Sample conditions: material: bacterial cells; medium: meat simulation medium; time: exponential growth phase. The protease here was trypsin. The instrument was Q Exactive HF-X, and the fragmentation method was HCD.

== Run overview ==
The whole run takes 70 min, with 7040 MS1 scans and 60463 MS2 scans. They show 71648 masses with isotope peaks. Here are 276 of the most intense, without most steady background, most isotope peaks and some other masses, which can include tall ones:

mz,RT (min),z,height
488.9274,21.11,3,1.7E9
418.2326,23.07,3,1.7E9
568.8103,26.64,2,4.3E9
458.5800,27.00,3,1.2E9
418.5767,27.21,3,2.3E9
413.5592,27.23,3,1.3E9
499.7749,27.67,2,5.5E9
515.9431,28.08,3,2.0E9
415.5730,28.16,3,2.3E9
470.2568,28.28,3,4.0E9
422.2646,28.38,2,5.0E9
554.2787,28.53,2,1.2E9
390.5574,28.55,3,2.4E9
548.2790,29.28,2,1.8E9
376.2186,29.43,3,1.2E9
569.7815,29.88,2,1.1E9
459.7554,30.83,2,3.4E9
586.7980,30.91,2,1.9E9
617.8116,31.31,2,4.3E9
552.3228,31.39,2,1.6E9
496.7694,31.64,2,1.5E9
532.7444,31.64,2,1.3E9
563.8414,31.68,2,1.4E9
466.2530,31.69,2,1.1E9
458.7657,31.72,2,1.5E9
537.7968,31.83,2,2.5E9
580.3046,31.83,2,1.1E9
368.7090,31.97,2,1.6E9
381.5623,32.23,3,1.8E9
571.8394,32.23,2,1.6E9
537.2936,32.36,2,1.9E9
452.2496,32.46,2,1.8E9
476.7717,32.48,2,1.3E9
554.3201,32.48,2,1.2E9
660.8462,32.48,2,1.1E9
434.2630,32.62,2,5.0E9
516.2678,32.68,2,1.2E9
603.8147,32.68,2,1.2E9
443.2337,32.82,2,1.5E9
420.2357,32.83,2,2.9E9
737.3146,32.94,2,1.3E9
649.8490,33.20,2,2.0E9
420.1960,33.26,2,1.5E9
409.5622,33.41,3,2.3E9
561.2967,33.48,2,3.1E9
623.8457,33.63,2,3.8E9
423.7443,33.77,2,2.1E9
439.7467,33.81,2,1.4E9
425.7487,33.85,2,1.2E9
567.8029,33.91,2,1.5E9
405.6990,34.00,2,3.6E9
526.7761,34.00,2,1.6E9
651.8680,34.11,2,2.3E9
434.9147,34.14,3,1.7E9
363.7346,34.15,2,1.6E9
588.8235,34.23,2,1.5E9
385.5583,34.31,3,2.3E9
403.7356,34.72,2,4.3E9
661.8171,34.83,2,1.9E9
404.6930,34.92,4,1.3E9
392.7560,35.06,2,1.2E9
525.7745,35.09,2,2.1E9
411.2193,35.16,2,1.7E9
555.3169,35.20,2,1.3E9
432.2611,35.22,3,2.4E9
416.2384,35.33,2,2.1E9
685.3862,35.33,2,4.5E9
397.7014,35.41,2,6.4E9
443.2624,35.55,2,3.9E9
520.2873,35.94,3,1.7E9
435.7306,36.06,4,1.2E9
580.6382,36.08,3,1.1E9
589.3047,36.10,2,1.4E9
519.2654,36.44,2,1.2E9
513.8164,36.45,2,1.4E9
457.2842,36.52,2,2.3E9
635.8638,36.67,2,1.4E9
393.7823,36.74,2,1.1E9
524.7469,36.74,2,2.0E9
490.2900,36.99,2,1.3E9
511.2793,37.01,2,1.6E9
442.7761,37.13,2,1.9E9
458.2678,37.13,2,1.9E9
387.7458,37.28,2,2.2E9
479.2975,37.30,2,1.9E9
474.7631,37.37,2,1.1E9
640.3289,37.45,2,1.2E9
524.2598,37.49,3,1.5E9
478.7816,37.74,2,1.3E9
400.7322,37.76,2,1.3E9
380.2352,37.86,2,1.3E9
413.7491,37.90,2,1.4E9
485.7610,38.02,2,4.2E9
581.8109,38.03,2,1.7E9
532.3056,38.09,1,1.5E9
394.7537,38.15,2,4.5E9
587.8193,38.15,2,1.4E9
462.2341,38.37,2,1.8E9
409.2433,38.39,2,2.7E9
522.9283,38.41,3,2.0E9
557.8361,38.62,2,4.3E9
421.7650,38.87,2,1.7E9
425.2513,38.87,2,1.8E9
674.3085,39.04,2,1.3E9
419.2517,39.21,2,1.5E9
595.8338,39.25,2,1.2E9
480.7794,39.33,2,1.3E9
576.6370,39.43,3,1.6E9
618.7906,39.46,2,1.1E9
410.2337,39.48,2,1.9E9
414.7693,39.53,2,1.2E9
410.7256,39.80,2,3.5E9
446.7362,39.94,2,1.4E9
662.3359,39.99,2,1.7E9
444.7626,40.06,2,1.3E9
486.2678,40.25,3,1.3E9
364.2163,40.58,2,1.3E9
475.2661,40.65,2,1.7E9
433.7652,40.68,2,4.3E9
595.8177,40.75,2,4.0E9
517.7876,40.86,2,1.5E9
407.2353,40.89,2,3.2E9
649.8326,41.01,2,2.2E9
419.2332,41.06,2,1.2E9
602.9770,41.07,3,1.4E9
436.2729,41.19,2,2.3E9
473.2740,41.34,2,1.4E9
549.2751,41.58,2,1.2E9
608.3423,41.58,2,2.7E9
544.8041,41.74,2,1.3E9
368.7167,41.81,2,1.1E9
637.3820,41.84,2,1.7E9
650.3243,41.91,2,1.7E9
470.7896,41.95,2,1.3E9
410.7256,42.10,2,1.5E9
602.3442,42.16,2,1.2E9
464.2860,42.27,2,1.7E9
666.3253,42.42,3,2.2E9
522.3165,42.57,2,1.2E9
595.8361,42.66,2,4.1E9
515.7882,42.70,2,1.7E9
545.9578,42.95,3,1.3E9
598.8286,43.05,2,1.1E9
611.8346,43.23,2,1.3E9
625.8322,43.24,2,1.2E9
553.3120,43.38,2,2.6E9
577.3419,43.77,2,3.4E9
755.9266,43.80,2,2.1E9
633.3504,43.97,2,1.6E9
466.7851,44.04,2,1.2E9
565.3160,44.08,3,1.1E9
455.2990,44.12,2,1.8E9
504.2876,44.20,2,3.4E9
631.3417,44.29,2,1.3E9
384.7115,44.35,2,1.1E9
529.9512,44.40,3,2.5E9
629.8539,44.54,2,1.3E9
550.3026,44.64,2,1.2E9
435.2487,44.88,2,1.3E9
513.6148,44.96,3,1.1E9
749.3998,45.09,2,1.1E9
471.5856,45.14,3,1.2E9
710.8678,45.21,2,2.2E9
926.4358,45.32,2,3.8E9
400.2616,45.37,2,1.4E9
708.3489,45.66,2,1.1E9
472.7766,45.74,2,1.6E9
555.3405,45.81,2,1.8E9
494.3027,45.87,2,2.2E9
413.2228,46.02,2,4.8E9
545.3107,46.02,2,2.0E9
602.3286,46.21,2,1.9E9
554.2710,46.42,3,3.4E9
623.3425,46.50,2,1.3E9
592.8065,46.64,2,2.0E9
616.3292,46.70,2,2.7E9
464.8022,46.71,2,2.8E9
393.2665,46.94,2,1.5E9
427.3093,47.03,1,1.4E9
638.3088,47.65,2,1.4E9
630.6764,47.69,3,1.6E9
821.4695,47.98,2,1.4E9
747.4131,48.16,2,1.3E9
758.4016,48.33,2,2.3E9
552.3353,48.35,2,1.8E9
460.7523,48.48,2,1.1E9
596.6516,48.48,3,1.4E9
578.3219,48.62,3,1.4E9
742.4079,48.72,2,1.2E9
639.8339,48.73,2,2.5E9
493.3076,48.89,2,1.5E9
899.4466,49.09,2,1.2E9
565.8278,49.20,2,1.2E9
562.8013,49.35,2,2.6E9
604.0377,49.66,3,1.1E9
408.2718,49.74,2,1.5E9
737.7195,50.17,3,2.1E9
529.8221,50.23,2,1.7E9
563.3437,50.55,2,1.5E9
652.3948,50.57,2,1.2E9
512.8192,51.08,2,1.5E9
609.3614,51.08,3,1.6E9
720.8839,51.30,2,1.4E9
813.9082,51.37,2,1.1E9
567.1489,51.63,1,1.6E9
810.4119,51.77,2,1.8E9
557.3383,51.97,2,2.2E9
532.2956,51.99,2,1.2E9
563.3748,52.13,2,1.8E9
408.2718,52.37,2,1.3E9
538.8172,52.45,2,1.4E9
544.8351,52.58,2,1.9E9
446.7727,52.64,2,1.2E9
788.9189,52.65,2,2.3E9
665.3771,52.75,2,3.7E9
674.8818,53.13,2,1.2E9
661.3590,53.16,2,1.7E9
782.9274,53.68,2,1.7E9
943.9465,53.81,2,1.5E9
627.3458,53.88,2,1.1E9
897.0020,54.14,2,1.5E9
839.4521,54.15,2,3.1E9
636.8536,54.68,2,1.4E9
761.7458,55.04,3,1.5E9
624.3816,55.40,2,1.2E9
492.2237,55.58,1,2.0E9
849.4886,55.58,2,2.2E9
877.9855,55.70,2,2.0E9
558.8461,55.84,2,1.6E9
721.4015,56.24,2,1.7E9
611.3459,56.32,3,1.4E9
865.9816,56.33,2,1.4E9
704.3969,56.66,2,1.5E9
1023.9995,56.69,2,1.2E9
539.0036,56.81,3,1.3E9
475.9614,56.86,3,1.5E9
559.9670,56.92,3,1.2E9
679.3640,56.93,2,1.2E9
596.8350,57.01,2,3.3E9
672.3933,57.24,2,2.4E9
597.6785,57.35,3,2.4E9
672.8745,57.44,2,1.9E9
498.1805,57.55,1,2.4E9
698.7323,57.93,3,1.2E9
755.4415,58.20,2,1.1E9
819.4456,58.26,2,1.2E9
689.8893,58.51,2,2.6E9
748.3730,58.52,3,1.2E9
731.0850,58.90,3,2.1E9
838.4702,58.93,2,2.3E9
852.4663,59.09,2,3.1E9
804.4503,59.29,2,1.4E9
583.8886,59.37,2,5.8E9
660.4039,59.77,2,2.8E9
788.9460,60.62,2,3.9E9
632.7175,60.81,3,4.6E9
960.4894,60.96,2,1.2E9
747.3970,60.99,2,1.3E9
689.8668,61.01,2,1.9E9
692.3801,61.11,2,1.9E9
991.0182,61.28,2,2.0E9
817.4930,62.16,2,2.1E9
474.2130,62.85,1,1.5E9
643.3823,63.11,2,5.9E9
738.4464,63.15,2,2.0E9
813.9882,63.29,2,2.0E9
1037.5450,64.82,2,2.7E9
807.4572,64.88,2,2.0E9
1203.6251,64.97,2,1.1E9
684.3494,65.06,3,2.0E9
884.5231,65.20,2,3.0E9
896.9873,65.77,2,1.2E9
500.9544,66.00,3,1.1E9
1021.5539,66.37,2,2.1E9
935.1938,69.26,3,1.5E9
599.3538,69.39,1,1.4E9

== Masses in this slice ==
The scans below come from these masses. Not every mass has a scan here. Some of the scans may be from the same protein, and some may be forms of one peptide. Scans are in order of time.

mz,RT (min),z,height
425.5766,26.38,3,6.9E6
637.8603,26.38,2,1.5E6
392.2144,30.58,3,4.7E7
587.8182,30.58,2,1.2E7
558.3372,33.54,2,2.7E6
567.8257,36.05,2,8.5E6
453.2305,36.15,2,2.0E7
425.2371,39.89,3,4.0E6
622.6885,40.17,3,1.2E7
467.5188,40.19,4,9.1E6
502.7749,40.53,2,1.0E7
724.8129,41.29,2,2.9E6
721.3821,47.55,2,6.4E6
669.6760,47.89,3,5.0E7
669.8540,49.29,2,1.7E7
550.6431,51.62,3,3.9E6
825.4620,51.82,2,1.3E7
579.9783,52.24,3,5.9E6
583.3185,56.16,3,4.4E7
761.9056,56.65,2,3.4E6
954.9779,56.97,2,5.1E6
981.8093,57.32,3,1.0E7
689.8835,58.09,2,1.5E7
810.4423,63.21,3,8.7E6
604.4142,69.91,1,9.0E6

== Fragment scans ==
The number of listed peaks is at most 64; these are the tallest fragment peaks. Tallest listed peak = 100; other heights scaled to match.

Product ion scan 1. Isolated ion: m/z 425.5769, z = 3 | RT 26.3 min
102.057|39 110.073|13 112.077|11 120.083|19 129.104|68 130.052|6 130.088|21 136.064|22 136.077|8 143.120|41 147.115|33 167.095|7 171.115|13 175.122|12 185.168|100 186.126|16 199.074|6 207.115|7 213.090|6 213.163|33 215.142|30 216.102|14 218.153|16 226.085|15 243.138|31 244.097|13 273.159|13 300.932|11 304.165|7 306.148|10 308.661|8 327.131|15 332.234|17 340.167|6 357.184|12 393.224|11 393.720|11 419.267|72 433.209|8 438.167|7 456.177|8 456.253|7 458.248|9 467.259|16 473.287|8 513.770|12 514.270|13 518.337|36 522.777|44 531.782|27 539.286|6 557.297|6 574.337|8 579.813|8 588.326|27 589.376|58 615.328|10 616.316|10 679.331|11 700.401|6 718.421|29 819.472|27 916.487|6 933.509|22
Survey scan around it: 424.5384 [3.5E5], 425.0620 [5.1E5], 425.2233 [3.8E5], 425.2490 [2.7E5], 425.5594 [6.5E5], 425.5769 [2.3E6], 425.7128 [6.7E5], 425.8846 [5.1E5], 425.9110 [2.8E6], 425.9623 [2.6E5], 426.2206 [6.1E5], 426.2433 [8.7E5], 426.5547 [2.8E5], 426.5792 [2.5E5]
Top hit: VLENTEAVSGKK
Posterior probability: 99%
Alternatives: nothing close
What each peak is:
* 147.115 = y_1 +K
* 332.234 = y_3 +GK
* 419.267 = y_4 +S
* 518.337 = y_5 +V
* 589.376 = y_6 +A
* 718.421 = y_7 +E
* 819.472 = y_8 +T
* 933.509 = y_9 +N
* 467.259 = y_9^2+
* 531.782 = y_10^2+ +E
* 588.326 = y_11^2+ +L
* 213.163 = b_2 +VL
* 456.253 = b_4 +EN
* 557.297 = b_5 +T
* 129.104 = y_1-18
* 130.088 = y_1-17
* 916.487 = y_9-17
* 522.777 = y_10-18^2+
* 579.813 = y_11-17^2+
* 539.286 = b_5-18
* 185.168 = a_2
* 143.120 = int AV-28
* 171.115 = int AV
* 186.126 = int GK
* 215.142 = int LE-28
* 216.102 = int NT
* 226.085 = int EN-18
* 243.138 = int LE
* 244.097 = int EN
* 273.159 = int SGK
* 357.184 = int LEN
* 102.057 = immonium E

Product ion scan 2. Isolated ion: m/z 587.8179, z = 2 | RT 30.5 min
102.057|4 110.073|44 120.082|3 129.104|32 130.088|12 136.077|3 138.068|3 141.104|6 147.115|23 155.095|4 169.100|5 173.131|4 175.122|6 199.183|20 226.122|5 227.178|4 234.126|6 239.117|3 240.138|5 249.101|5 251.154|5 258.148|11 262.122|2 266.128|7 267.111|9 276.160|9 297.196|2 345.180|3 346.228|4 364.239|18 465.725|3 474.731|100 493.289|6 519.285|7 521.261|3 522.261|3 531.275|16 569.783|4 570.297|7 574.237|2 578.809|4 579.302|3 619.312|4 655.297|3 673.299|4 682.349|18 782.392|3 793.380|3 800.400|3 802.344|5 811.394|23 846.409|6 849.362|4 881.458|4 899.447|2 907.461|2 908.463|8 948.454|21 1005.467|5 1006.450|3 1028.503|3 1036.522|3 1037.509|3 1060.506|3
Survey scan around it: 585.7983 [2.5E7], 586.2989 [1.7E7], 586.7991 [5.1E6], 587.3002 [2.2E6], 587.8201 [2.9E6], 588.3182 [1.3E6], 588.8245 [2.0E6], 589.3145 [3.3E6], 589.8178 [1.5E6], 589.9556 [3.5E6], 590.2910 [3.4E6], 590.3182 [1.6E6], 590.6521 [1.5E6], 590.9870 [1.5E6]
Top hit: LLHEYGSVEK
Posterior probability: 99%
Alternatives: nothing close
What each peak is:
* 147.115 = y_1 +K
* 276.160 = y_2 +E
* 519.285 = y_5 +GSV
* 682.349 = y_6 +Y
* 811.394 = y_7 +E
* 948.454 = y_8 +H
* 474.731 = y_8^2+
* 531.275 = y_9^2+ +L
* 227.178 = b_2 +LL
* 364.239 = b_3 +H
* 493.289 = b_4 +E
* 800.400 = b_7 +YGS
* 129.104 = y_1-18
* 130.088 = y_1-17
* 258.148 = y_2-18
* 793.380 = y_7-18
* 465.725 = y_8-18^2+
* 346.228 = b_3-18
* 782.392 = b_7-18
* 881.458 = b_8-18
* 199.183 = a_2
* 578.809 = precursor-18^2+
* 579.302 = precursor-17^2+
* 239.117 = int HE-28
* 249.101 = int HE-18
* 251.154 = int LH
* 267.111 = int HE
* 102.057 = immonium E
* 110.073 = immonium H
* 136.077 = immonium Y

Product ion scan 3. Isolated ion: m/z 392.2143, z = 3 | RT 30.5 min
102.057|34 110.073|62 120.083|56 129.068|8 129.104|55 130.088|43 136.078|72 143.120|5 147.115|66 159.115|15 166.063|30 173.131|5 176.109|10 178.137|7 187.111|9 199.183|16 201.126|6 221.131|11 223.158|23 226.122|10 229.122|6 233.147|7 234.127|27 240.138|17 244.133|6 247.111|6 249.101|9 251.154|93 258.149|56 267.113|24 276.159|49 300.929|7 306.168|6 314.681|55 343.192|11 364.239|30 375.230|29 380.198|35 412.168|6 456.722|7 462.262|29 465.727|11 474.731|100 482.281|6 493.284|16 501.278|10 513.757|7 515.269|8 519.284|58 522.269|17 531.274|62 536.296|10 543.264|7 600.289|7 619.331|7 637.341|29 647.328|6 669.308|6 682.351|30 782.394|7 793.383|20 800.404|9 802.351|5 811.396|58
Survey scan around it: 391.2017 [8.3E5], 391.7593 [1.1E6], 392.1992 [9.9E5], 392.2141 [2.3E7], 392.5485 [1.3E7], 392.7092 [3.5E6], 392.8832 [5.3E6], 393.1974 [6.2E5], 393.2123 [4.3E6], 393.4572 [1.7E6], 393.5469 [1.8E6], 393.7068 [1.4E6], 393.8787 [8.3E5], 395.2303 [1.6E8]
The same neutral mass as scan 2, at another charge and at about the same time. Shared peaks include that scan's b_7, y_1, y_2, y_5, y_6, y_7, y_8^2+ and y_9^2+.
Top hit: LLHEYGSVEK
Posterior probability: 99%
Alternatives: nothing close
What each peak is:
* 147.115 = y_1 +K
* 276.159 = y_2 +E
* 375.230 = y_3 +V
* 462.262 = y_4 +S
* 519.284 = y_5 +G
* 682.351 = y_6 +Y
* 811.396 = y_7 +E
* 474.731 = y_8^2+ +H
* 531.274 = y_9^2+ +L
* 364.239 = b_3 +LLH
* 493.284 = b_4 +E
* 800.404 = b_7 +YGS
* 129.104 = y_1-18
* 130.088 = y_1-17
* 258.149 = y_2-18
* 501.278 = y_5-18
* 793.383 = y_7-18
* 465.727 = y_8-18^2+
* 522.269 = y_9-18^2+
* 782.394 = b_7-18
* 199.183 = a_2
* 159.115 = int SV-28
* 187.111 = int SV
* 201.126 = int VE-28
* 223.158 = int LH-28
* 226.122 = int GSV-18
* 229.122 = int VE
* 244.133 = int GSV
* 249.101 = int HE-18
* 251.154 = int LH
* 267.113 = int HE
* 380.198 = int LHE
* 543.264 = int LHEY
* 102.057 = immonium E
* 110.073 = immonium H
* 136.078 = immonium Y

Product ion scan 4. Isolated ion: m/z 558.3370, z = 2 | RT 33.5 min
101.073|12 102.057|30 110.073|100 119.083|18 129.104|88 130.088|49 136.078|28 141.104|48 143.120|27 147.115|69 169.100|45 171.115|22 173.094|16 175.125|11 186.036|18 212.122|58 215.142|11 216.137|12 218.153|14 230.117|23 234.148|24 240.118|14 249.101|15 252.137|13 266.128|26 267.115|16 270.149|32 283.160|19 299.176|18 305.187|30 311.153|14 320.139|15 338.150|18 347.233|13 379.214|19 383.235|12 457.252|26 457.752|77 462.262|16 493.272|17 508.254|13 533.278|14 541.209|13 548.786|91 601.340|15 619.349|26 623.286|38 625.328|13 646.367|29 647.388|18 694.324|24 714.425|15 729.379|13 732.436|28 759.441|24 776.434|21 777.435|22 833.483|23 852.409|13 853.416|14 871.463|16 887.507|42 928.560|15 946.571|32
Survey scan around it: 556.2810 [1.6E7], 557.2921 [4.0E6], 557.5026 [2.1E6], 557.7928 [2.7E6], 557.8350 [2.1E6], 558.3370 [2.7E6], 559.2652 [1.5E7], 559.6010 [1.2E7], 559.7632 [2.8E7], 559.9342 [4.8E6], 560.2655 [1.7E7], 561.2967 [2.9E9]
Top hit: PATLLVQSASK at M+1
Posterior probability: 90%
Alternatives: nothing close
What each peak is:
* 147.115 = y_1 +K
* 234.148 = y_2 +S
* 305.187 = y_3 +A
* 619.349 = y_6 +VQS
* 732.436 = y_7 +L
* 946.571 = y_9 +TL
* 169.100 = b_2 +PA
* 270.149 = b_3 +T
* 383.235 = b_4 +L
* 129.104 = y_1-18
* 130.088 = y_1-17
* 216.137 = y_2-18
* 601.340 = y_6-18
* 714.425 = y_7-18
* 928.560 = y_9-18
* 252.137 = b_3-18
* 141.104 = a_2
* 101.073 = immonium Q
Likely co-fragmented peptide: HQLEDAENNYDLSK/3 at m/z 559.27, with b_2 266.128, y_3 347.233, b_3 379.214, y_4 462.262, b_5 623.286, y_5 625.328, b_6 694.324, y_7 853.416

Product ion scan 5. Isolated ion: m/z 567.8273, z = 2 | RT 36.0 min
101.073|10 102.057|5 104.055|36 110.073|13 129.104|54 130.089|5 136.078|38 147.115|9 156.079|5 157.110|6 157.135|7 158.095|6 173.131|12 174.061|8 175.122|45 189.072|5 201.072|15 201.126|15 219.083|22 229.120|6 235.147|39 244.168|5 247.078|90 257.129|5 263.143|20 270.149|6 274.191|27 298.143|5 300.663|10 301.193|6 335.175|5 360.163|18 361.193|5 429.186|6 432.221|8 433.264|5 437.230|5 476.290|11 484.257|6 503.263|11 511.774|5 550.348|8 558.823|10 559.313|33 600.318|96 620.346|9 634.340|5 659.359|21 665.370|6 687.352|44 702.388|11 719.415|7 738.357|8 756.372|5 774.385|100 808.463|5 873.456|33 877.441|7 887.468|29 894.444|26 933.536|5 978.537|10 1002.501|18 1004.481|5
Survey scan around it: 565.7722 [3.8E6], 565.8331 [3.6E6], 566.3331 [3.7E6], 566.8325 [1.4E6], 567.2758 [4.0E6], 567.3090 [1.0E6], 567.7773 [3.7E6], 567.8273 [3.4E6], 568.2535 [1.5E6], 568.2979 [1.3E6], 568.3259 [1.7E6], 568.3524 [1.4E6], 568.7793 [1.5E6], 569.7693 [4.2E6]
Top hit: RYIPEITSR
Posterior probability: 95%
Alternatives: nothing close
What each peak is:
* 175.122 = y_1 +R
* 476.290 = y_4 +ITS
* 702.388 = y_6 +PE
* 978.537 = y_8 +YI
* 433.264 = b_3 +RYI
* 659.359 = b_5 +PE
* 157.110 = y_1-18
* 158.095 = y_1-17
* 558.823 = precursor-18^2+
* 559.313 = precursor-17^2+
* 102.057 = immonium E
* 136.078 = immonium Y
Likely co-fragmented peptide: MDLSSPAAADR/2 at m/z 567.27, with b_2 247.078, b_3 360.163, y_5 503.263, y_6 600.318, y_7 687.352, y_8 774.385, y_9 887.468, y_10 1002.501

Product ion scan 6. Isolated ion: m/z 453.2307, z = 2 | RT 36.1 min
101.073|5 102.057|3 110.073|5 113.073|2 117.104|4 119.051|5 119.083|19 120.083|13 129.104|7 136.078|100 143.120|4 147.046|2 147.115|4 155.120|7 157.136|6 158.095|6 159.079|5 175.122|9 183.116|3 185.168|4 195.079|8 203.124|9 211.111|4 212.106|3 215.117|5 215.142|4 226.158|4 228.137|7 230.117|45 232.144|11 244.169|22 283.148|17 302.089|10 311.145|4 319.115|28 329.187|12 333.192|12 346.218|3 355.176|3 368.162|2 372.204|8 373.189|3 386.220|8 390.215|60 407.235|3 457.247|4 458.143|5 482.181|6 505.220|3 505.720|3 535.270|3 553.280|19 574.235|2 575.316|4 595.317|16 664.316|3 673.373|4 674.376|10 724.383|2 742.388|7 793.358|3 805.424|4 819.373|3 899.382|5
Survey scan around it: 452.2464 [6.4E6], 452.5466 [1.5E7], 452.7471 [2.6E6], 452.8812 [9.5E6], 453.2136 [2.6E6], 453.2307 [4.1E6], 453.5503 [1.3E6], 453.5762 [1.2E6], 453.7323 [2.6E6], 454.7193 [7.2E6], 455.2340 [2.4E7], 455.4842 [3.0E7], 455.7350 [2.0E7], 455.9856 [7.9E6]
Top hit: YFTSYPK
Posterior probability: 98%
Alternatives: nothing close
What each peak is:
* 147.115 = y_1 +K
* 244.169 = y_2 +P
* 407.235 = y_3 +Y
* 595.317 = y_5 +TS
* 742.388 = y_6 +F
* 311.145 = b_2 +YF
* 129.104 = y_1-18
* 226.158 = y_2-18
* 724.383 = y_6-18
* 283.148 = a_2
* 120.083 = immonium F
* 136.078 = immonium Y

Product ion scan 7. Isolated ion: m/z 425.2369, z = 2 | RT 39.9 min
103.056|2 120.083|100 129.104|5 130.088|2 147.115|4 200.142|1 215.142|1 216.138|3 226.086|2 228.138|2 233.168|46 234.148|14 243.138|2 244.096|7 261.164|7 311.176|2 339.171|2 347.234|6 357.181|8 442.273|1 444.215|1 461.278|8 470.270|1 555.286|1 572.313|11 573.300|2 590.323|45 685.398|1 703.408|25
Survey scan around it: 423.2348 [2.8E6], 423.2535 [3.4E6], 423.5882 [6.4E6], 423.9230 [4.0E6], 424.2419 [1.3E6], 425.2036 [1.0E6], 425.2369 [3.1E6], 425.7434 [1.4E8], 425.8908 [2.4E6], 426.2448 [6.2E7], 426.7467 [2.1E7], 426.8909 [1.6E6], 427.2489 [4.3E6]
Top hit: no peptide assigned

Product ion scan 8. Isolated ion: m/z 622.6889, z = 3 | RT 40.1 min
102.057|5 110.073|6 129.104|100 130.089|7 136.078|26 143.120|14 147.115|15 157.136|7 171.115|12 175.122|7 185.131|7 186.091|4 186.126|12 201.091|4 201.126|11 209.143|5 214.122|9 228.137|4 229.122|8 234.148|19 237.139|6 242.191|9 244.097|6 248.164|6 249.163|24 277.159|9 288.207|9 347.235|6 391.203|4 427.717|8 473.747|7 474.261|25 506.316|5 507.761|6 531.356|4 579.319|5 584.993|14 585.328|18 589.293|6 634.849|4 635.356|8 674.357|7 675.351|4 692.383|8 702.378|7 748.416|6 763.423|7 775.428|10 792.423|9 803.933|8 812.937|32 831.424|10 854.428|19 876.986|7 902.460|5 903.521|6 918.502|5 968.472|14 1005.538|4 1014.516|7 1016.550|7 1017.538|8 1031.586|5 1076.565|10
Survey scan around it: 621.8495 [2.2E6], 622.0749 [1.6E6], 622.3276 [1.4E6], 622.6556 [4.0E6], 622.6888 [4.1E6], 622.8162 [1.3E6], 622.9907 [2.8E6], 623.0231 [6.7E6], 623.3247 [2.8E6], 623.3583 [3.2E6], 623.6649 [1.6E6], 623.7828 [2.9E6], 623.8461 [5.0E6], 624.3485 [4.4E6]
Top hit: LKENLTTYKEDALLSK
Posterior probability: 99%
Alternatives: nothing close
What each peak is:
* 147.115 = y_1 +K
* 234.148 = y_2 +S
* 347.235 = y_3 +L
* 531.356 = y_5 +AL
* 775.428 = y_7 +ED
* 903.521 = y_8 +K
* 634.849 = y_11^2+ +TTY
* 748.416 = y_13^2+ +NL
* 812.937 = y_14^2+ +E
* 876.986 = y_15^2+ +K
* 584.993 = y_15^3+
* 242.191 = b_2 +LK
* 129.104 = y_1-18
* 130.089 = y_1-17
* 803.933 = y_14-18^2+
* 102.057 = immonium E
* 136.078 = immonium Y
* 585.328 = y_15^3+ isotope
Likely co-fragmented peptide: HVVGLEGANSAEIDPETK/3 at m/z 622.65, with b_2 237.139, y_2 248.164, y_4 474.261, b_5 506.316, y_5 589.293, b_6 635.356, b_7 692.383, y_6 702.378, b_8 763.423, y_7 831.424, y_8 902.460

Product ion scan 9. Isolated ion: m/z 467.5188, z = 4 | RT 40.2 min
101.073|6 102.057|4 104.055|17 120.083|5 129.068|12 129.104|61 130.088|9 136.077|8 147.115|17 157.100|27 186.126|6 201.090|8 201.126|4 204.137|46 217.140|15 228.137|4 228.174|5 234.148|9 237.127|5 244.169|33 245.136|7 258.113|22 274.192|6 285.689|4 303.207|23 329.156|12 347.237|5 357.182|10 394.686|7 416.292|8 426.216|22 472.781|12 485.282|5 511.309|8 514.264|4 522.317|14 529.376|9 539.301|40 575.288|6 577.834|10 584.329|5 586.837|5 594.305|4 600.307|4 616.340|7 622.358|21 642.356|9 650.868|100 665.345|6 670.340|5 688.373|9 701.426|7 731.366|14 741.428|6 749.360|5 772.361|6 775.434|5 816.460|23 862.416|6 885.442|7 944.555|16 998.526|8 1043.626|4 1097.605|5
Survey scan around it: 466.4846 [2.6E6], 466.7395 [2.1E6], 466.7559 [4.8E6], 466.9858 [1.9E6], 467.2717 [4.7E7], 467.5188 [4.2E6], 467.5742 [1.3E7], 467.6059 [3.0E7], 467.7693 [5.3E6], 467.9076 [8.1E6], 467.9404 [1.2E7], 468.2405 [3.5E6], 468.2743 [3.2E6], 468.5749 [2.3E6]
Top hit: LKENLTTYKEDALLSK at M+1
Posterior probability: 20%
Alternatives: KTVPTTFEFTDIAGIVK (prob. 15%)
What each peak is for the first candidate:
* 147.115 = y_1 +K
* 234.148 = y_2 +S
* 775.434 = y_7
* 130.088 = y_1-17
* 136.077 = immonium Y

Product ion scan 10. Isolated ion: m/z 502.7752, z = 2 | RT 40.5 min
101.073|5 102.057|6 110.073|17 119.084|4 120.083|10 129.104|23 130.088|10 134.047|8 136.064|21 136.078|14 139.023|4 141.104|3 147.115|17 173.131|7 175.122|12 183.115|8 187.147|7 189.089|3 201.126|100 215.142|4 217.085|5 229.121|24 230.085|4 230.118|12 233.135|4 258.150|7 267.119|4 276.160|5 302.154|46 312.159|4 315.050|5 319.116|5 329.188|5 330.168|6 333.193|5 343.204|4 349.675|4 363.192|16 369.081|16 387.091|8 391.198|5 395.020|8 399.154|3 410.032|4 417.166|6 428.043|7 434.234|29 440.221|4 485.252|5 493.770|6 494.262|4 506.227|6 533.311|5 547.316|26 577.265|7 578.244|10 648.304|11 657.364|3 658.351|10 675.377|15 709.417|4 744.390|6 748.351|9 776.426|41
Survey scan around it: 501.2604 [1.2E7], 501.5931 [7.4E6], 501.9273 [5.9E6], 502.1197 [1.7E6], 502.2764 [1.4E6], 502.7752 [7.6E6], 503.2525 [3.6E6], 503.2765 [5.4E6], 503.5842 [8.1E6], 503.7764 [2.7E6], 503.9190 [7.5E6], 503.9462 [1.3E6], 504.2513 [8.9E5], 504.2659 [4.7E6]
Top hit: DLTQLASEK
Posterior probability: 99%
Alternatives: nothing close
What each peak is:
* 147.115 = y_1 +K
* 276.160 = y_2 +E
* 363.192 = y_3 +S
* 434.234 = y_4 +A
* 547.316 = y_5 +L
* 675.377 = y_6 +Q
* 776.426 = y_7 +T
* 229.121 = b_2 +DL
* 330.168 = b_3 +T
* 129.104 = y_1-18
* 130.088 = y_1-17
* 258.150 = y_2-18
* 657.364 = y_6-18
* 658.351 = y_6-17
* 329.188 = y_6-18^2+
* 312.159 = b_3-18
* 440.221 = b_4-18
* 201.126 = a_2
* 493.770 = precursor-18^2+
* 494.262 = precursor-17^2+
* 187.147 = int LT-28
* 189.089 = int SE-28
* 215.142 = int LT
* 217.085 = int SE
* 230.118 = int TQ
* 343.204 = int LTQ
* 101.073 = immonium Q
* 102.057 = immonium E
Likely co-fragmented peptide: HYYNIGIAADTDR/3 at m/z 503.58, with y_1 175.122, y_3 391.198, y_4 506.227, y_5 577.265, b_4 578.244, y_6 648.304, b_6 748.351

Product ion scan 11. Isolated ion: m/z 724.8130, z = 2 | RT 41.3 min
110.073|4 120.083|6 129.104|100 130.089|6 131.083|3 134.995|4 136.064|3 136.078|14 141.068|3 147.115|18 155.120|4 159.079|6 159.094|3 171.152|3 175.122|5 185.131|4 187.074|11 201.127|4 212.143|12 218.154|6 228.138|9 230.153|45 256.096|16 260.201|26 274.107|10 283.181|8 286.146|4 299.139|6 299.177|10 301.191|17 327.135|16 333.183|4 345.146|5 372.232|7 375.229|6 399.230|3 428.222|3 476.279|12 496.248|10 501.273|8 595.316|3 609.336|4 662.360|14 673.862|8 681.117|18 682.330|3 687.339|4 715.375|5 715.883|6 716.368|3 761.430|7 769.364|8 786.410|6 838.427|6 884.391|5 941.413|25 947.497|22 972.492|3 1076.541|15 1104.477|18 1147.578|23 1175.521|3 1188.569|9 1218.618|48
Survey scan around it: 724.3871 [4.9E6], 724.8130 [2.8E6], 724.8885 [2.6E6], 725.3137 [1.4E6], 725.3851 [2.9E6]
Top hit: ADSAYGDSWYDAK
Posterior probability: 99%
Alternatives: nothing close
What each peak is:
* 147.115 = y_1 +K
* 218.154 = y_2 +A
* 333.183 = y_3 +D
* 496.248 = y_4 +Y
* 682.330 = y_5 +W
* 769.364 = y_6 +S
* 884.391 = y_7 +D
* 941.413 = y_8 +G
* 1104.477 = y_9 +Y
* 1175.521 = y_10 +A
* 187.074 = b_2 +AD
* 274.107 = b_3 +S
* 345.146 = b_4 +A
* 129.104 = y_1-18
* 130.089 = y_1-17
* 201.127 = y_2-17
* 256.096 = b_3-18
* 327.135 = b_4-18
* 159.079 = a_2
* 136.078 = immonium Y
* 159.094 = immonium W
Likely co-fragmented peptide: TKAAEGEVWTDLK/2 at m/z 724.39, with b_2 230.153, y_2 260.201, b_3 301.191, b_4 372.232, y_3 375.229, y_4 476.279, b_5 501.273, y_5 662.360, b_7 687.339, y_6 761.430, b_8 786.410, y_8 947.497, b_9 972.492, y_9 1076.541, y_10 1147.578, b_11 1188.569, y_11 1218.618

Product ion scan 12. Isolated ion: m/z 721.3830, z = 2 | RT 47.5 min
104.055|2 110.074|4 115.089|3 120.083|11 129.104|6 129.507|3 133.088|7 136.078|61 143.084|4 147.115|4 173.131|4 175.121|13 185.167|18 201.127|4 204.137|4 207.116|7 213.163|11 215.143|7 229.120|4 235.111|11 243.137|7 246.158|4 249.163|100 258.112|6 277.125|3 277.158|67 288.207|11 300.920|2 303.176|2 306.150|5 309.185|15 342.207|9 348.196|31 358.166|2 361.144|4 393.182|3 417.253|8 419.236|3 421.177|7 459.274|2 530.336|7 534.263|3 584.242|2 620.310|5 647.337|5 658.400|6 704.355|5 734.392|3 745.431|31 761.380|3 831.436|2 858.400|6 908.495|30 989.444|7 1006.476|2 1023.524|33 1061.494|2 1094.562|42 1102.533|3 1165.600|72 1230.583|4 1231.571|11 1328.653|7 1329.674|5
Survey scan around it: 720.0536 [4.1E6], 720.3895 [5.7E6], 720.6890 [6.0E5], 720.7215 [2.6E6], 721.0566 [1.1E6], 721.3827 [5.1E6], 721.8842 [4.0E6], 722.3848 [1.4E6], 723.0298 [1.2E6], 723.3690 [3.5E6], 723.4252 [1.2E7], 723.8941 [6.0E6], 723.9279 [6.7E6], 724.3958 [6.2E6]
Top hit: IYAADYSQIELR
Posterior probability: 99%
Alternatives: nothing close
What each peak is:
* 175.121 = y_1 +R
* 288.207 = y_2 +L
* 417.253 = y_3 +E
* 530.336 = y_4 +I
* 658.400 = y_5 +Q
* 745.431 = y_6 +S
* 908.495 = y_7 +Y
* 1023.524 = y_8 +D
* 1094.562 = y_9 +A
* 1165.600 = y_10 +A
* 277.158 = b_2 +IY
* 348.196 = b_3 +A
* 419.236 = b_4 +A
* 534.263 = b_5 +D
* 249.163 = a_2
* 115.089 = int AA-28
* 143.084 = int AA
* 207.116 = int YA-28
* 215.143 = int IE-28
* 235.111 = int YA
* 243.137 = int IE
* 258.112 = int AAD
* 306.150 = int YAA
* 421.177 = int YAAD
* 136.078 = immonium Y

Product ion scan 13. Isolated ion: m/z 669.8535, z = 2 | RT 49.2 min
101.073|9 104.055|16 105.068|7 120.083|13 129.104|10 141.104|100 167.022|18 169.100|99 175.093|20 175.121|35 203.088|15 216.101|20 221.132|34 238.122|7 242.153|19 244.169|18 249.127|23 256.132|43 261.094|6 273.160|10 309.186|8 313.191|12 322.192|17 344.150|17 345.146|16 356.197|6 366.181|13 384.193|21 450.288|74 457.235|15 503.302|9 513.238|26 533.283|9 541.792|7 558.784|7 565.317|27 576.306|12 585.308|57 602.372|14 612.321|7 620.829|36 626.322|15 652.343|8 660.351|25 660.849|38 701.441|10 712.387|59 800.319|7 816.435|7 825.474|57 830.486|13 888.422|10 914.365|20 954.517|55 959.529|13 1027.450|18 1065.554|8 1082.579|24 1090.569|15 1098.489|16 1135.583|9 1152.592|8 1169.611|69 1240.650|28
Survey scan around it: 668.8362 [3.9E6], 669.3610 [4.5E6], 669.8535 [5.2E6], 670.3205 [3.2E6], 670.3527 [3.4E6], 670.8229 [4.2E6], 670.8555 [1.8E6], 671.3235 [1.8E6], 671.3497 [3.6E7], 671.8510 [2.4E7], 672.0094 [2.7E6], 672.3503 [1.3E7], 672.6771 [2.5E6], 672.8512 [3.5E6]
Top hit: TFMEEVVVQTR
Posterior probability: 90%
Alternatives: nothing close
What each peak is:
* 175.121 = y_1 +R
* 503.302 = y_4 +VQT
* 602.372 = y_5 +V
* 701.441 = y_6 +V
* 830.486 = y_7 +E
* 959.529 = y_8 +E
* 1090.569 = y_9 +M
* 249.127 = b_2 +TF
* 221.132 = a_2
* 660.849 = precursor-18^2+
* 101.073 = immonium Q
* 104.055 = immonium M
* 120.083 = immonium F

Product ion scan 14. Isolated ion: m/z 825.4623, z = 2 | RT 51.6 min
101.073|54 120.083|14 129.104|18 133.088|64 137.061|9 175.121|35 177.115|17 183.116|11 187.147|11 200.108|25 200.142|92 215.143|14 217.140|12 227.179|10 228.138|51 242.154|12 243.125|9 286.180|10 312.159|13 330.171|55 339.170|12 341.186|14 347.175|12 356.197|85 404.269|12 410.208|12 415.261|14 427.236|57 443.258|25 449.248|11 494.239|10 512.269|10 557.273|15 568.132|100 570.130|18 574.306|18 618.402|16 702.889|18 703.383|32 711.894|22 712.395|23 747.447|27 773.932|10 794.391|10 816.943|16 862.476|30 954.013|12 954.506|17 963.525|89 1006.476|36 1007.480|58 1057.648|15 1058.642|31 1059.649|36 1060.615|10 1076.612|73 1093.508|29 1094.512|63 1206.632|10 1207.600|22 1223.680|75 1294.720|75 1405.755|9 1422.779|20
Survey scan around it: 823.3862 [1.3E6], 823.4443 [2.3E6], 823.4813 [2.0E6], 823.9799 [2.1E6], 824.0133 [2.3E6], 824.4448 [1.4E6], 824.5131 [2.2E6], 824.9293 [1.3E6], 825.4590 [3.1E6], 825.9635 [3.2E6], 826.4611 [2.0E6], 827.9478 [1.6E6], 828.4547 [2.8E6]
Top hit: NLQAFLTDETLTKR
Posterior probability: 99%
Alternatives: nothing close
What each peak is:
* 175.121 = y_1 +R
* 404.269 = y_3 +TK
* 618.402 = y_5 +TL
* 747.447 = y_6 +E
* 862.476 = y_7 +D
* 963.525 = y_8 +T
* 1076.612 = y_9 +L
* 1223.680 = y_10 +F
* 1294.720 = y_11 +A
* 1422.779 = y_12 +Q
* 711.894 = y_12^2+
* 228.138 = b_2 +NL
* 356.197 = b_3 +Q
* 427.236 = b_4 +A
* 574.306 = b_5 +F
* 1405.755 = y_12-17
* 702.889 = y_12-18^2+
* 703.383 = y_12-17^2+
* 339.170 = b_3-17
* 410.208 = b_4-17
* 200.142 = a_2
* 816.943 = precursor-17^2+
* 187.147 = int LT-28
* 200.108 = int QA
* 215.143 = int LT
* 242.154 = int LQ
* 312.159 = int LTD-18
* 330.171 = int LTD
* 347.175 = int QAF
* 101.073 = immonium Q
* 120.083 = immonium F
* 712.395 = y_12^2+ isotope

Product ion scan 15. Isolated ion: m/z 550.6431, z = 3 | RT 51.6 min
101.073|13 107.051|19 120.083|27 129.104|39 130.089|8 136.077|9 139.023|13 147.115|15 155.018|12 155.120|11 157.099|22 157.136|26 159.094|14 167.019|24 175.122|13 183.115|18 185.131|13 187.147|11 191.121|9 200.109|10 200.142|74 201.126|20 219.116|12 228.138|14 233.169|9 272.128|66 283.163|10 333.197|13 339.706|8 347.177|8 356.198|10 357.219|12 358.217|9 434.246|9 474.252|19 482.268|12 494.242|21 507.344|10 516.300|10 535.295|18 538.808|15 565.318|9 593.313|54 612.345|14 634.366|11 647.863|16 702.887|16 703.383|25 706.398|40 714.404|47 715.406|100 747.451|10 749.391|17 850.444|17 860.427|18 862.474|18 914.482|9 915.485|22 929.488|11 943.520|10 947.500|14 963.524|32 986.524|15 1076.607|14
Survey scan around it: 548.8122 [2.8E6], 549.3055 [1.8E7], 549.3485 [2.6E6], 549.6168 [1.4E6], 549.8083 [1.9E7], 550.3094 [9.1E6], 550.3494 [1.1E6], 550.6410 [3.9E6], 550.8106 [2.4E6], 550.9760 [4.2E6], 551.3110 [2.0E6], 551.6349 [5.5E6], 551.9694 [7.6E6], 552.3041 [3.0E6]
Same neutral mass as scan 14, at another charge and at about the same time. Shared peaks include that scan's b_2, b_3, y_1, y_6, y_7, y_8 and y_9.
Top hit: NLQAFLTDETLTKR
Posterior probability: 99%
Alternatives: nothing close
What each peak is:
* 175.122 = y_1 +R
* 747.451 = y_6
* 862.474 = y_7 +D
* 963.524 = y_8 +T
* 482.268 = y_8^2+
* 1076.607 = y_9 +L
* 538.808 = y_9^2+
* 612.345 = y_10^2+ +F
* 647.863 = y_11^2+ +A
* 228.138 = b_2 +NL
* 356.198 = b_3 +Q
* 702.887 = y_12-18^2+
* 703.383 = y_12-17^2+
* 200.142 = a_2
* 347.177 = int QAF
* 101.073 = immonium Q
* 120.083 = immonium F
Likely co-fragmented peptide: AGDHLVLPTDVTTWK/3 at m/z 551.64, with y_1 147.115, y_2 333.197, y_3 434.246, b_5 494.242, y_4 535.295, b_6 593.313, y_5 634.366, b_7 706.398, y_6 749.391, y_7 850.444, y_8 947.500

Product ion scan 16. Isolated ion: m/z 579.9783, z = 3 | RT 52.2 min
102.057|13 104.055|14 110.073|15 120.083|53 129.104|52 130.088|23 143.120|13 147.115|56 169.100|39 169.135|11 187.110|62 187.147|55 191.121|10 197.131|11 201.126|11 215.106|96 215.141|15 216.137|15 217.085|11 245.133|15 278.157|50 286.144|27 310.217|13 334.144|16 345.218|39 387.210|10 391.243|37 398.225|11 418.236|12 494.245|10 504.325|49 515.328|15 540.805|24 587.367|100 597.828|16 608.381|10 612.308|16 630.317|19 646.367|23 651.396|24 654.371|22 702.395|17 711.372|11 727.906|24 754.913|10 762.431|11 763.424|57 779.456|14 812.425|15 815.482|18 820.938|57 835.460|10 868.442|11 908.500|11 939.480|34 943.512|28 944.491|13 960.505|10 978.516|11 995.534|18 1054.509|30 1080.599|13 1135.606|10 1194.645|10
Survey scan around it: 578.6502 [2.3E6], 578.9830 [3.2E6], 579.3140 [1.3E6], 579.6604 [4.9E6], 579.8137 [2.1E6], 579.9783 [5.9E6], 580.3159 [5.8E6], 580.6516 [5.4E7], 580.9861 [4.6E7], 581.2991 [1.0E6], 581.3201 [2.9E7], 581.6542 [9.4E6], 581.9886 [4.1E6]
Top hit: SKTPSELSEQFPFIK
Posterior probability: 90%
Alternatives: nothing close
What each peak is:
* 147.115 = y_1 +K
* 504.325 = y_4 +PFI
* 651.396 = y_5 +F
* 779.456 = y_6 +Q
* 908.500 = y_7 +E
* 995.534 = y_8 +S
* 711.372 = y_12^2+
* 216.137 = b_2 +SK
* 630.317 = b_6
* 129.104 = y_1-18
* 130.088 = y_1-17
* 762.431 = y_6-17
* 612.308 = b_6-18
* 812.425 = b_8-18
* 102.057 = immonium E
* 120.083 = immonium F
Likely co-fragmented peptide: VDAFLNHQIDPVLMK/3 at m/z 580.65, with b_2 215.106, y_2 278.157, b_3 286.144, y_3 391.243, y_5 587.367, y_6 702.395, y_7 815.482, y_9 1080.599, y_10 1194.645

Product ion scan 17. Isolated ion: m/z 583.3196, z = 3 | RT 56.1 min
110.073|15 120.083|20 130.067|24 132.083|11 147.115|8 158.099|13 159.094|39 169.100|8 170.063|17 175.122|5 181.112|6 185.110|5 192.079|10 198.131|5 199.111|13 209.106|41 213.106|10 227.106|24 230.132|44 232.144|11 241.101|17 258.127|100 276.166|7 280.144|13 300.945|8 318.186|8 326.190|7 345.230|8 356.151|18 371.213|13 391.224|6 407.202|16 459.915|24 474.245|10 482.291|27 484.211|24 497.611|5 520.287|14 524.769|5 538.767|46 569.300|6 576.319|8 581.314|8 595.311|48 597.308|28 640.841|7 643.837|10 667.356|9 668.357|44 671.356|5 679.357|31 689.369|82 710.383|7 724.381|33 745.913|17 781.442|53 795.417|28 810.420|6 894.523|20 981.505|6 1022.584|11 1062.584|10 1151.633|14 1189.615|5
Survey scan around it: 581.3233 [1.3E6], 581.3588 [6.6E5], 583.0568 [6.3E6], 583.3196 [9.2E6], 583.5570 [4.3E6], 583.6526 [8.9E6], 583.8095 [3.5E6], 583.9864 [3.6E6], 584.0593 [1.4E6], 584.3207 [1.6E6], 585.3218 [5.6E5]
Top hit: WALPEEQILADHLGR
Posterior probability: 99%
Alternatives: nothing close
What each peak is:
* 175.122 = y_1 +R
* 232.144 = y_2 +G
* 345.230 = y_3 +L
* 482.291 = y_4 +H
* 668.357 = y_6 +AD
* 781.442 = y_7 +L
* 391.224 = y_7^2+
* 894.523 = y_8 +I
* 1022.584 = y_9 +Q
* 1151.633 = y_10 +E
* 576.319 = y_10^2+
* 640.841 = y_11^2+ +E
* 689.369 = y_12^2+ +P
* 459.915 = y_12^3+
* 745.913 = y_13^2+ +L
* 497.611 = y_13^3+
* 258.127 = b_2 +WA
* 371.213 = b_3 +L
* 597.308 = b_5 +PE
* 1062.584 = b_9-18
* 230.132 = a_2
* 199.111 = int PE-28
* 227.106 = int PE
* 356.151 = int PEE
* 484.211 = int PEEQ
* 710.383 = int PEEQIL
* 110.073 = immonium H
* 159.094 = immonium W

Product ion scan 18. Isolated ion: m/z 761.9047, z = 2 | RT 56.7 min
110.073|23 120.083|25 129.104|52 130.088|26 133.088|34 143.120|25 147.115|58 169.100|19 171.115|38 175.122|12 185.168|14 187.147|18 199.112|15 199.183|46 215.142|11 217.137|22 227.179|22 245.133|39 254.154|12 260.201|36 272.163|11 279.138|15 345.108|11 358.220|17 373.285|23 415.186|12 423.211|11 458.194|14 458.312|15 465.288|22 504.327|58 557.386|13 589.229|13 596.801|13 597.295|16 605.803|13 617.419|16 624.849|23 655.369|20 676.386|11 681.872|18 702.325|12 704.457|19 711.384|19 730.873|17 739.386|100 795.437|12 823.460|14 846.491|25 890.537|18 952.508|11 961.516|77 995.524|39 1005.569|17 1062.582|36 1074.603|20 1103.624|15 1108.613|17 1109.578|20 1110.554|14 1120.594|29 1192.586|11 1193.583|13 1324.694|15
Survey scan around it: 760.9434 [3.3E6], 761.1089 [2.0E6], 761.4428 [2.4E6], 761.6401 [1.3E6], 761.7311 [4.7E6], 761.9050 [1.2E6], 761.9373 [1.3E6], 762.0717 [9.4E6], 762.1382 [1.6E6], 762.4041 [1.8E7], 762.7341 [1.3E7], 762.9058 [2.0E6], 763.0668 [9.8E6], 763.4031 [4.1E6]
Against scan 16, this peptide measures about 215.12 Da lighter. Shared peaks include that scan's y_1, y_4, y_8 and y_12^2+.
Top hit: TPSELSEQFPFIK
Posterior probability: 99%
Alternatives: nothing close
What each peak is:
* 147.115 = y_1 +K
* 260.201 = y_2 +I
* 504.327 = y_4 +PF
* 995.524 = y_8
* 1108.613 = y_9 +L
* 1324.694 = y_11 +SE
* 711.384 = y_12^2+ +P
* 199.112 = b_2 +TP
* 415.186 = b_4 +SE
* 129.104 = y_1-18
* 130.088 = y_1-17
* 597.295 = b_6-18
* 171.115 = a_2
* 358.220 = int PFI
* 120.083 = immonium F

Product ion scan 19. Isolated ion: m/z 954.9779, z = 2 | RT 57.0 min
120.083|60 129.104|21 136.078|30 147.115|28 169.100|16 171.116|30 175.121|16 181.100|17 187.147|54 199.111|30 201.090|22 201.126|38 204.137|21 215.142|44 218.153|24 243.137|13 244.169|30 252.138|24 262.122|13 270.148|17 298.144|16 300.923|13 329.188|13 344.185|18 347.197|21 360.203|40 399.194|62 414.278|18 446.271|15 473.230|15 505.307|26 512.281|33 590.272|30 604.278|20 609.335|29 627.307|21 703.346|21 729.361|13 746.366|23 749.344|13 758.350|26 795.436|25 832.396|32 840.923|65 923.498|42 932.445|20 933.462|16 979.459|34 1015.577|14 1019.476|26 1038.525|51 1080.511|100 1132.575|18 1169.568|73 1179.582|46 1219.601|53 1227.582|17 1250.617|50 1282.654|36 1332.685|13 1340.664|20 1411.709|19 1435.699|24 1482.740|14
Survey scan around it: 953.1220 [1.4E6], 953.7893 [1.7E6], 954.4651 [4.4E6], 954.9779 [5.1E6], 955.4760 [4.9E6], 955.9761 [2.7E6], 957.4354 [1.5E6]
Top hit: DIPTAELMDGASVYVEAK
Posterior probability: 99%
Alternatives: nothing close
What each peak is:
* 147.115 = y_1 +K
* 218.153 = y_2 +A
* 347.197 = y_3 +E
* 446.271 = y_4 +V
* 609.335 = y_5 +Y
* 795.436 = y_7 +SV
* 923.498 = y_9 +GA
* 1038.525 = y_10 +D
* 1169.568 = y_11 +M
* 1282.654 = y_12 +L
* 1411.709 = y_13 +E
* 1482.740 = y_14 +A
* 840.923 = y_16^2+ +PT
* 627.307 = b_6
* 129.104 = y_1-18
* 329.188 = y_3-18
* 201.126 = a_2
* 252.138 = int PTA-18
* 270.148 = int PTA
* 399.194 = int PTAE
* 512.281 = int PTAEL
* 136.078 = immonium Y
Likely co-fragmented peptide: TLEEGQAVTFEVEDGQR/2 at m/z 954.46, with y_1 175.121, b_2 215.142, b_3 344.185, y_3 360.203, b_4 473.230, y_5 604.278, y_6 703.346, y_7 832.396, y_8 979.459, y_9 1080.511, y_10 1179.582, y_11 1250.617, y_13 1435.699

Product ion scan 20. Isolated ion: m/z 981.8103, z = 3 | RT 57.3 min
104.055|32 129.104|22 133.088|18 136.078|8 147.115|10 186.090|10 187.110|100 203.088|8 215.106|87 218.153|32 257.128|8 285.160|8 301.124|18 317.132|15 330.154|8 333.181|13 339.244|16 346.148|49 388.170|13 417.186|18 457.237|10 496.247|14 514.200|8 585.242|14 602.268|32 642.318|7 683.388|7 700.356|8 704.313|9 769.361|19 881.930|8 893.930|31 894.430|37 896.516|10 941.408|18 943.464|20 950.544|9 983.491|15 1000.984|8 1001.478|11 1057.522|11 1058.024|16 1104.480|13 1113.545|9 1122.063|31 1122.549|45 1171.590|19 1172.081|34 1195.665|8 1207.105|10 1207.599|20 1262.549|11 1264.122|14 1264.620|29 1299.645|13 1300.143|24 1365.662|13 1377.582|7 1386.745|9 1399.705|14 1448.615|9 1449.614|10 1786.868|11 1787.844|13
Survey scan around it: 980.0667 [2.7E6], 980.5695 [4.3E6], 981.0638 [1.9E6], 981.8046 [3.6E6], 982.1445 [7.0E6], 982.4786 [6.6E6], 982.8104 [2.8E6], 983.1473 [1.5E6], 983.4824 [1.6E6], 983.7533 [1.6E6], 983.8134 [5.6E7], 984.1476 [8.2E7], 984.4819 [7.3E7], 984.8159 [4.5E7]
Relative to scan 11, the neutral mass is about 1494.80 Da heavier. Recurring here: that scan's y_1, y_2, y_3, y_4, y_6, y_8 and y_9.
Top hit: DVMANAVELDVPLKADSAYGDSWYDAK
Posterior probability: 99%
Alternatives: nothing close
What each peak is:
* 147.115 = y_1 +K
* 218.153 = y_2 +A
* 333.181 = y_3 +D
* 496.247 = y_4 +Y
* 769.361 = y_6 +SW
* 941.408 = y_8 +GD
* 1104.480 = y_9 +Y
* 1262.549 = y_11 +SA
* 1377.582 = y_12 +D
* 1448.615 = y_13 +A
* 1786.868 = y_16 +PLK
* 893.930 = y_16^2+
* 1000.984 = y_18^2+ +DV
* 1057.522 = y_19^2+ +L
* 1171.590 = y_21^2+ +VE
* 1207.105 = y_22^2+ +A
* 1264.122 = y_23^2+ +N
* 1299.645 = y_24^2+ +A
* 215.106 = b_2 +DV
* 346.148 = b_3 +M
* 417.186 = b_4 +A
* 602.268 = b_6 +NA
* 943.464 = b_9 +VEL
* 129.104 = y_1-18
* 514.200 = b_5-17
* 585.242 = b_6-17
* 1122.549 = b_22-18^2+
* 187.110 = a_2
* 186.090 = int AN
* 203.088 = int MA
* 257.128 = int ANA
* 285.160 = int NAV
* 317.132 = int MAN
* 339.244 = int PLK
* 388.170 = int MANA
* 457.237 = int VELD
* 104.055 = immonium M
* 136.078 = immonium Y
* 894.430 = y_16^2+ isotope
* 1001.478 = y_18^2+ isotope
* 1058.024 = y_19^2+ isotope
* 1207.599 = y_22^2+ isotope
* 1264.620 = y_23^2+ isotope
* 1300.143 = y_24^2+ isotope
* 1449.614 = y_13 isotope

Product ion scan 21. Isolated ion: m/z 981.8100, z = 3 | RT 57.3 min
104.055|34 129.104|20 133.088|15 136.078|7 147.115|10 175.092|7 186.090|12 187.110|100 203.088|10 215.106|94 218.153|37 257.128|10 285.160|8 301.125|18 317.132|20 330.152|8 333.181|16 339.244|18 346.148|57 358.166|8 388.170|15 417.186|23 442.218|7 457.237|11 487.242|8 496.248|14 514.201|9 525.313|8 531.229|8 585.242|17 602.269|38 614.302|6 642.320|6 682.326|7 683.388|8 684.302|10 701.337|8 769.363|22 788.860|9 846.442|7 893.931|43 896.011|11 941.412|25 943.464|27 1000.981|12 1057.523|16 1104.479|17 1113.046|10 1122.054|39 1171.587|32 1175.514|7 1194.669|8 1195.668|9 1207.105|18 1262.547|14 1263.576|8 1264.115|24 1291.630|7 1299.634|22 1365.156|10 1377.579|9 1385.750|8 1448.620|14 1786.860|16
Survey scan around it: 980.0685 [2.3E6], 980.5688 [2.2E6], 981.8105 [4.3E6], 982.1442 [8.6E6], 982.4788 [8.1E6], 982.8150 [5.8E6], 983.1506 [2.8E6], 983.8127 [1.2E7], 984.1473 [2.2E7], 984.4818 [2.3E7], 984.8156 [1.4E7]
Same precursor as scan 20 and at about the same time. Recurring here: that scan's y_16, y_16^2+, y_18^2+, y_19^2+, y_21^2+, y_22^2+, y_23^2+ and y_24^2+.
Top hit: DVMANAVELDVPLKADSAYGDSWYDAK
Posterior probability: 99%
Alternatives: nothing close
What each peak is:
* 147.115 = y_1 +K
* 218.153 = y_2 +A
* 333.181 = y_3 +D
* 496.248 = y_4 +Y
* 682.326 = y_5 +W
* 769.363 = y_6 +S
* 941.412 = y_8 +GD
* 1104.479 = y_9 +Y
* 1175.514 = y_10 +A
* 1262.547 = y_11 +S
* 1377.579 = y_12 +D
* 1448.620 = y_13 +A
* 788.860 = y_14^2+ +K
* 1786.860 = y_16 +PL
* 893.931 = y_16^2+
* 1000.981 = y_18^2+ +DV
* 1057.523 = y_19^2+ +L
* 1122.054 = y_20^2+ +E
* 1171.587 = y_21^2+ +V
* 1207.105 = y_22^2+ +A
* 1264.115 = y_23^2+ +N
* 1299.634 = y_24^2+ +A
* 1365.156 = y_25^2+ +M
* 215.106 = b_2 +DV
* 346.148 = b_3 +M
* 417.186 = b_4 +A
* 531.229 = b_5 +N
* 602.269 = b_6 +A
* 701.337 = b_7 +V
* 943.464 = b_9 +EL
* 129.104 = y_1-18
* 1113.046 = y_20-18^2+
* 514.201 = b_5-17
* 585.242 = b_6-17
* 187.110 = a_2
* 175.092 = int MA-28
* 186.090 = int AN
* 203.088 = int MA
* 257.128 = int ANA
* 285.160 = int NAV
* 317.132 = int MAN
* 339.244 = int PLK
* 358.166 = int ELD
* 388.170 = int MANA
* 457.237 = int VELD
* 525.313 = int PLKAD
* 104.055 = immonium M
* 136.078 = immonium Y

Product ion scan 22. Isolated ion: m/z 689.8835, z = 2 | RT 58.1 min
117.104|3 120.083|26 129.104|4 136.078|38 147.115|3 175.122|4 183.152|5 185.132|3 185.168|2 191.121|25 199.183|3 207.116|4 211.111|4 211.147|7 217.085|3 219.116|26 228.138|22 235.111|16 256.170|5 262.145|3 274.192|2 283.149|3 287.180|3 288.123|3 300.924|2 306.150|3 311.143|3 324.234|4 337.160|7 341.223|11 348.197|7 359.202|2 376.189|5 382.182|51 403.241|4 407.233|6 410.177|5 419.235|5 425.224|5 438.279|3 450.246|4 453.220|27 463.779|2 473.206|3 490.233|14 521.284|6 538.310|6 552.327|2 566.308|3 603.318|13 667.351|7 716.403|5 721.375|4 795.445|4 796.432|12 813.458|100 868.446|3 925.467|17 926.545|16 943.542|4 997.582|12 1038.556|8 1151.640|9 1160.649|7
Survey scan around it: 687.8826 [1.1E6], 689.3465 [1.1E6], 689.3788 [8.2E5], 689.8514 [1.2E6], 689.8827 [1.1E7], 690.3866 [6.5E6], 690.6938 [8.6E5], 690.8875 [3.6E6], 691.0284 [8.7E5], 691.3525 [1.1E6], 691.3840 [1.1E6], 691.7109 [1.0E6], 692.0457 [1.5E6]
Top hit: AFYALPLLNNDK
Posterior probability: 99%
Alternatives: nothing close
What each peak is:
* 147.115 = y_1 +K
* 262.145 = y_2 +D
* 376.189 = y_3 +N
* 490.233 = y_4 +N
* 603.318 = y_5 +L
* 716.403 = y_6 +L
* 813.458 = y_7 +P
* 407.233 = y_7^2+
* 926.545 = y_8 +L
* 463.779 = y_8^2+
* 997.582 = y_9 +A
* 1160.649 = y_10 +Y
* 219.116 = b_2 +AF
* 382.182 = b_3 +Y
* 453.220 = b_4 +A
* 566.308 = b_5 +L
* 129.104 = y_1-18
* 473.206 = y_4-17
* 795.445 = y_7-18
* 796.432 = y_7-17
* 191.121 = a_2
* 425.224 = a_4
* 538.310 = a_5
* 183.152 = int LP-28
* 185.132 = int AL
* 207.116 = int YA-28
* 211.147 = int LP
* 228.138 = int LN
* 235.111 = int YA
* 283.149 = int FY-28
* 311.143 = int FY
* 324.234 = int LPL
* 341.223 = int LLN
* 348.197 = int YAL
* 438.279 = int PLLN
* 667.351 = int PLLNND
* 120.083 = immonium F
* 136.078 = immonium Y

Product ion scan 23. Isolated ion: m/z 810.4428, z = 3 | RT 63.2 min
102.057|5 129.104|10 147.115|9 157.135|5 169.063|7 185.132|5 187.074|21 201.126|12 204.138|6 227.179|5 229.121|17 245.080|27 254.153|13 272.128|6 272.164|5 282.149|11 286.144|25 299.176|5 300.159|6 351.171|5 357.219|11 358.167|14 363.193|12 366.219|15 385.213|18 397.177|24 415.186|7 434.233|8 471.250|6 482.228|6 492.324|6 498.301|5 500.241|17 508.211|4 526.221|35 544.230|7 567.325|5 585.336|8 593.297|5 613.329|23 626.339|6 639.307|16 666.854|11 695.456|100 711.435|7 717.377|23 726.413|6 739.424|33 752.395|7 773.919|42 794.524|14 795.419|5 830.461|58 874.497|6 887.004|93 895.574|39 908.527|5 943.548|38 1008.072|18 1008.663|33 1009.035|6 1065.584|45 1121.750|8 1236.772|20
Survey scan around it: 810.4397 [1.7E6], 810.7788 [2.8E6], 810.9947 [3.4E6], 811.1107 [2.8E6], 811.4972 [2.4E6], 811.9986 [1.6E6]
Relative to scan 10, this peptide measures about 1424.77 Da heavier. Recurring here: that scan's y_1, y_3 and y_4.
Top hit: EGIDEILIITGDRDLTQLASEK
Posterior probability: 99%
Alternatives: nothing close
What each peak is:
* 147.115 = y_1 +K
* 363.193 = y_3 +SE
* 434.233 = y_4 +A
* 666.854 = y_12^2+
* 717.377 = y_13^2+ +T
* 773.919 = y_14^2+ +I
* 830.461 = y_15^2+ +I
* 887.004 = y_16^2+ +L
* 943.548 = y_17^2+ +I
* 1008.072 = y_18^2+ +E
* 1065.584 = y_19^2+ +D
* 187.074 = b_2 +EG
* 300.159 = b_3 +I
* 415.186 = b_4 +D
* 544.230 = b_5 +E
* 129.104 = y_1-18
* 169.063 = b_2-18
* 282.149 = b_3-18
* 397.177 = b_4-18
* 526.221 = b_5-18
* 639.307 = b_6-18
* 752.395 = b_7-18
* 102.057 = a_1
* 272.164 = a_3
* 157.135 = int LA-28
* 185.132 = int LA
* 227.179 = int IL
* 245.080 = int DE
* 358.167 = int IDE
* 471.250 = int IDEI
Likely co-fragmented peptide: DIGVDIITVPPAIIGK/2 at m/z 811.00, with y_2 204.138, b_2 229.121, b_3 286.144, b_4 385.213, b_5 500.241, b_6 613.329, y_7 695.456, b_7 726.413, y_8 794.524, y_9 895.574, y_10 1008.663, y_11 1121.750, y_12 1236.772

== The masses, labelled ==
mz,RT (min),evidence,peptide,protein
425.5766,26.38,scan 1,VLENTEAVSGKK,polA
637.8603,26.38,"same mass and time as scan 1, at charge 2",VLENTEAVSGKK,polA
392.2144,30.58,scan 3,LLHEYGSVEK,polA
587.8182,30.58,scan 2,LLHEYGSVEK,polA
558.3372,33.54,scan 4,PATLLVQSASK at M+1,ptsH
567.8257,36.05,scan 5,RYIPEITSR,polA
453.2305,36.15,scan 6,YFTSYPK,polA
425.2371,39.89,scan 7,unlabelled,-
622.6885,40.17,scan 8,LKENLTTYKEDALLSK,polA
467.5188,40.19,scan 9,LKENLTTYKEDALLSK at M+1 (only a guess),"polA, if the peptide is right"
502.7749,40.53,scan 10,DLTQLASEK,polA
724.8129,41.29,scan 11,ADSAYGDSWYDAK,polA
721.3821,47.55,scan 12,IYAADYSQIELR,polA
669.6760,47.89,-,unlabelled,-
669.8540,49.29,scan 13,TFMEEVVVQTR,polA
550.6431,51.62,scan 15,NLQAFLTDETLTKR,polA
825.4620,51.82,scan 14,NLQAFLTDETLTKR,polA
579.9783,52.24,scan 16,SKTPSELSEQFPFIK,polA
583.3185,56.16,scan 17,WALPEEQILADHLGR,polA
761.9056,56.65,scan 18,TPSELSEQFPFIK,polA
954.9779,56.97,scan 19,DIPTAELMDGASVYVEAK,polA
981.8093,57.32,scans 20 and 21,DVMANAVELDVPLKADSAYGDSWYDAK,polA
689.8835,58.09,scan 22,AFYALPLLNNDK,polA
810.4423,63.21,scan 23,EGIDEILIITGDRDLTQLASEK,polA
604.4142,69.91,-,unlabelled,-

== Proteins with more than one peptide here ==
- Scans 1, 2, 3, 5, 6, 8, 10, 11, 12, 13, 14, 15, 16, 17, 18, 19, 20, 21, 22 and 23: 17 peptides of DNA polymerase I (polA, A0A1D2LXK9). These scans cover residues 18-29, 79-93, 125-146, 206-243, 309-326, 359-372, 438-452, 652-663, 742-748, 751-761, 774-782 and 853-879 of its 879 residues. Scan 9 may belong here too.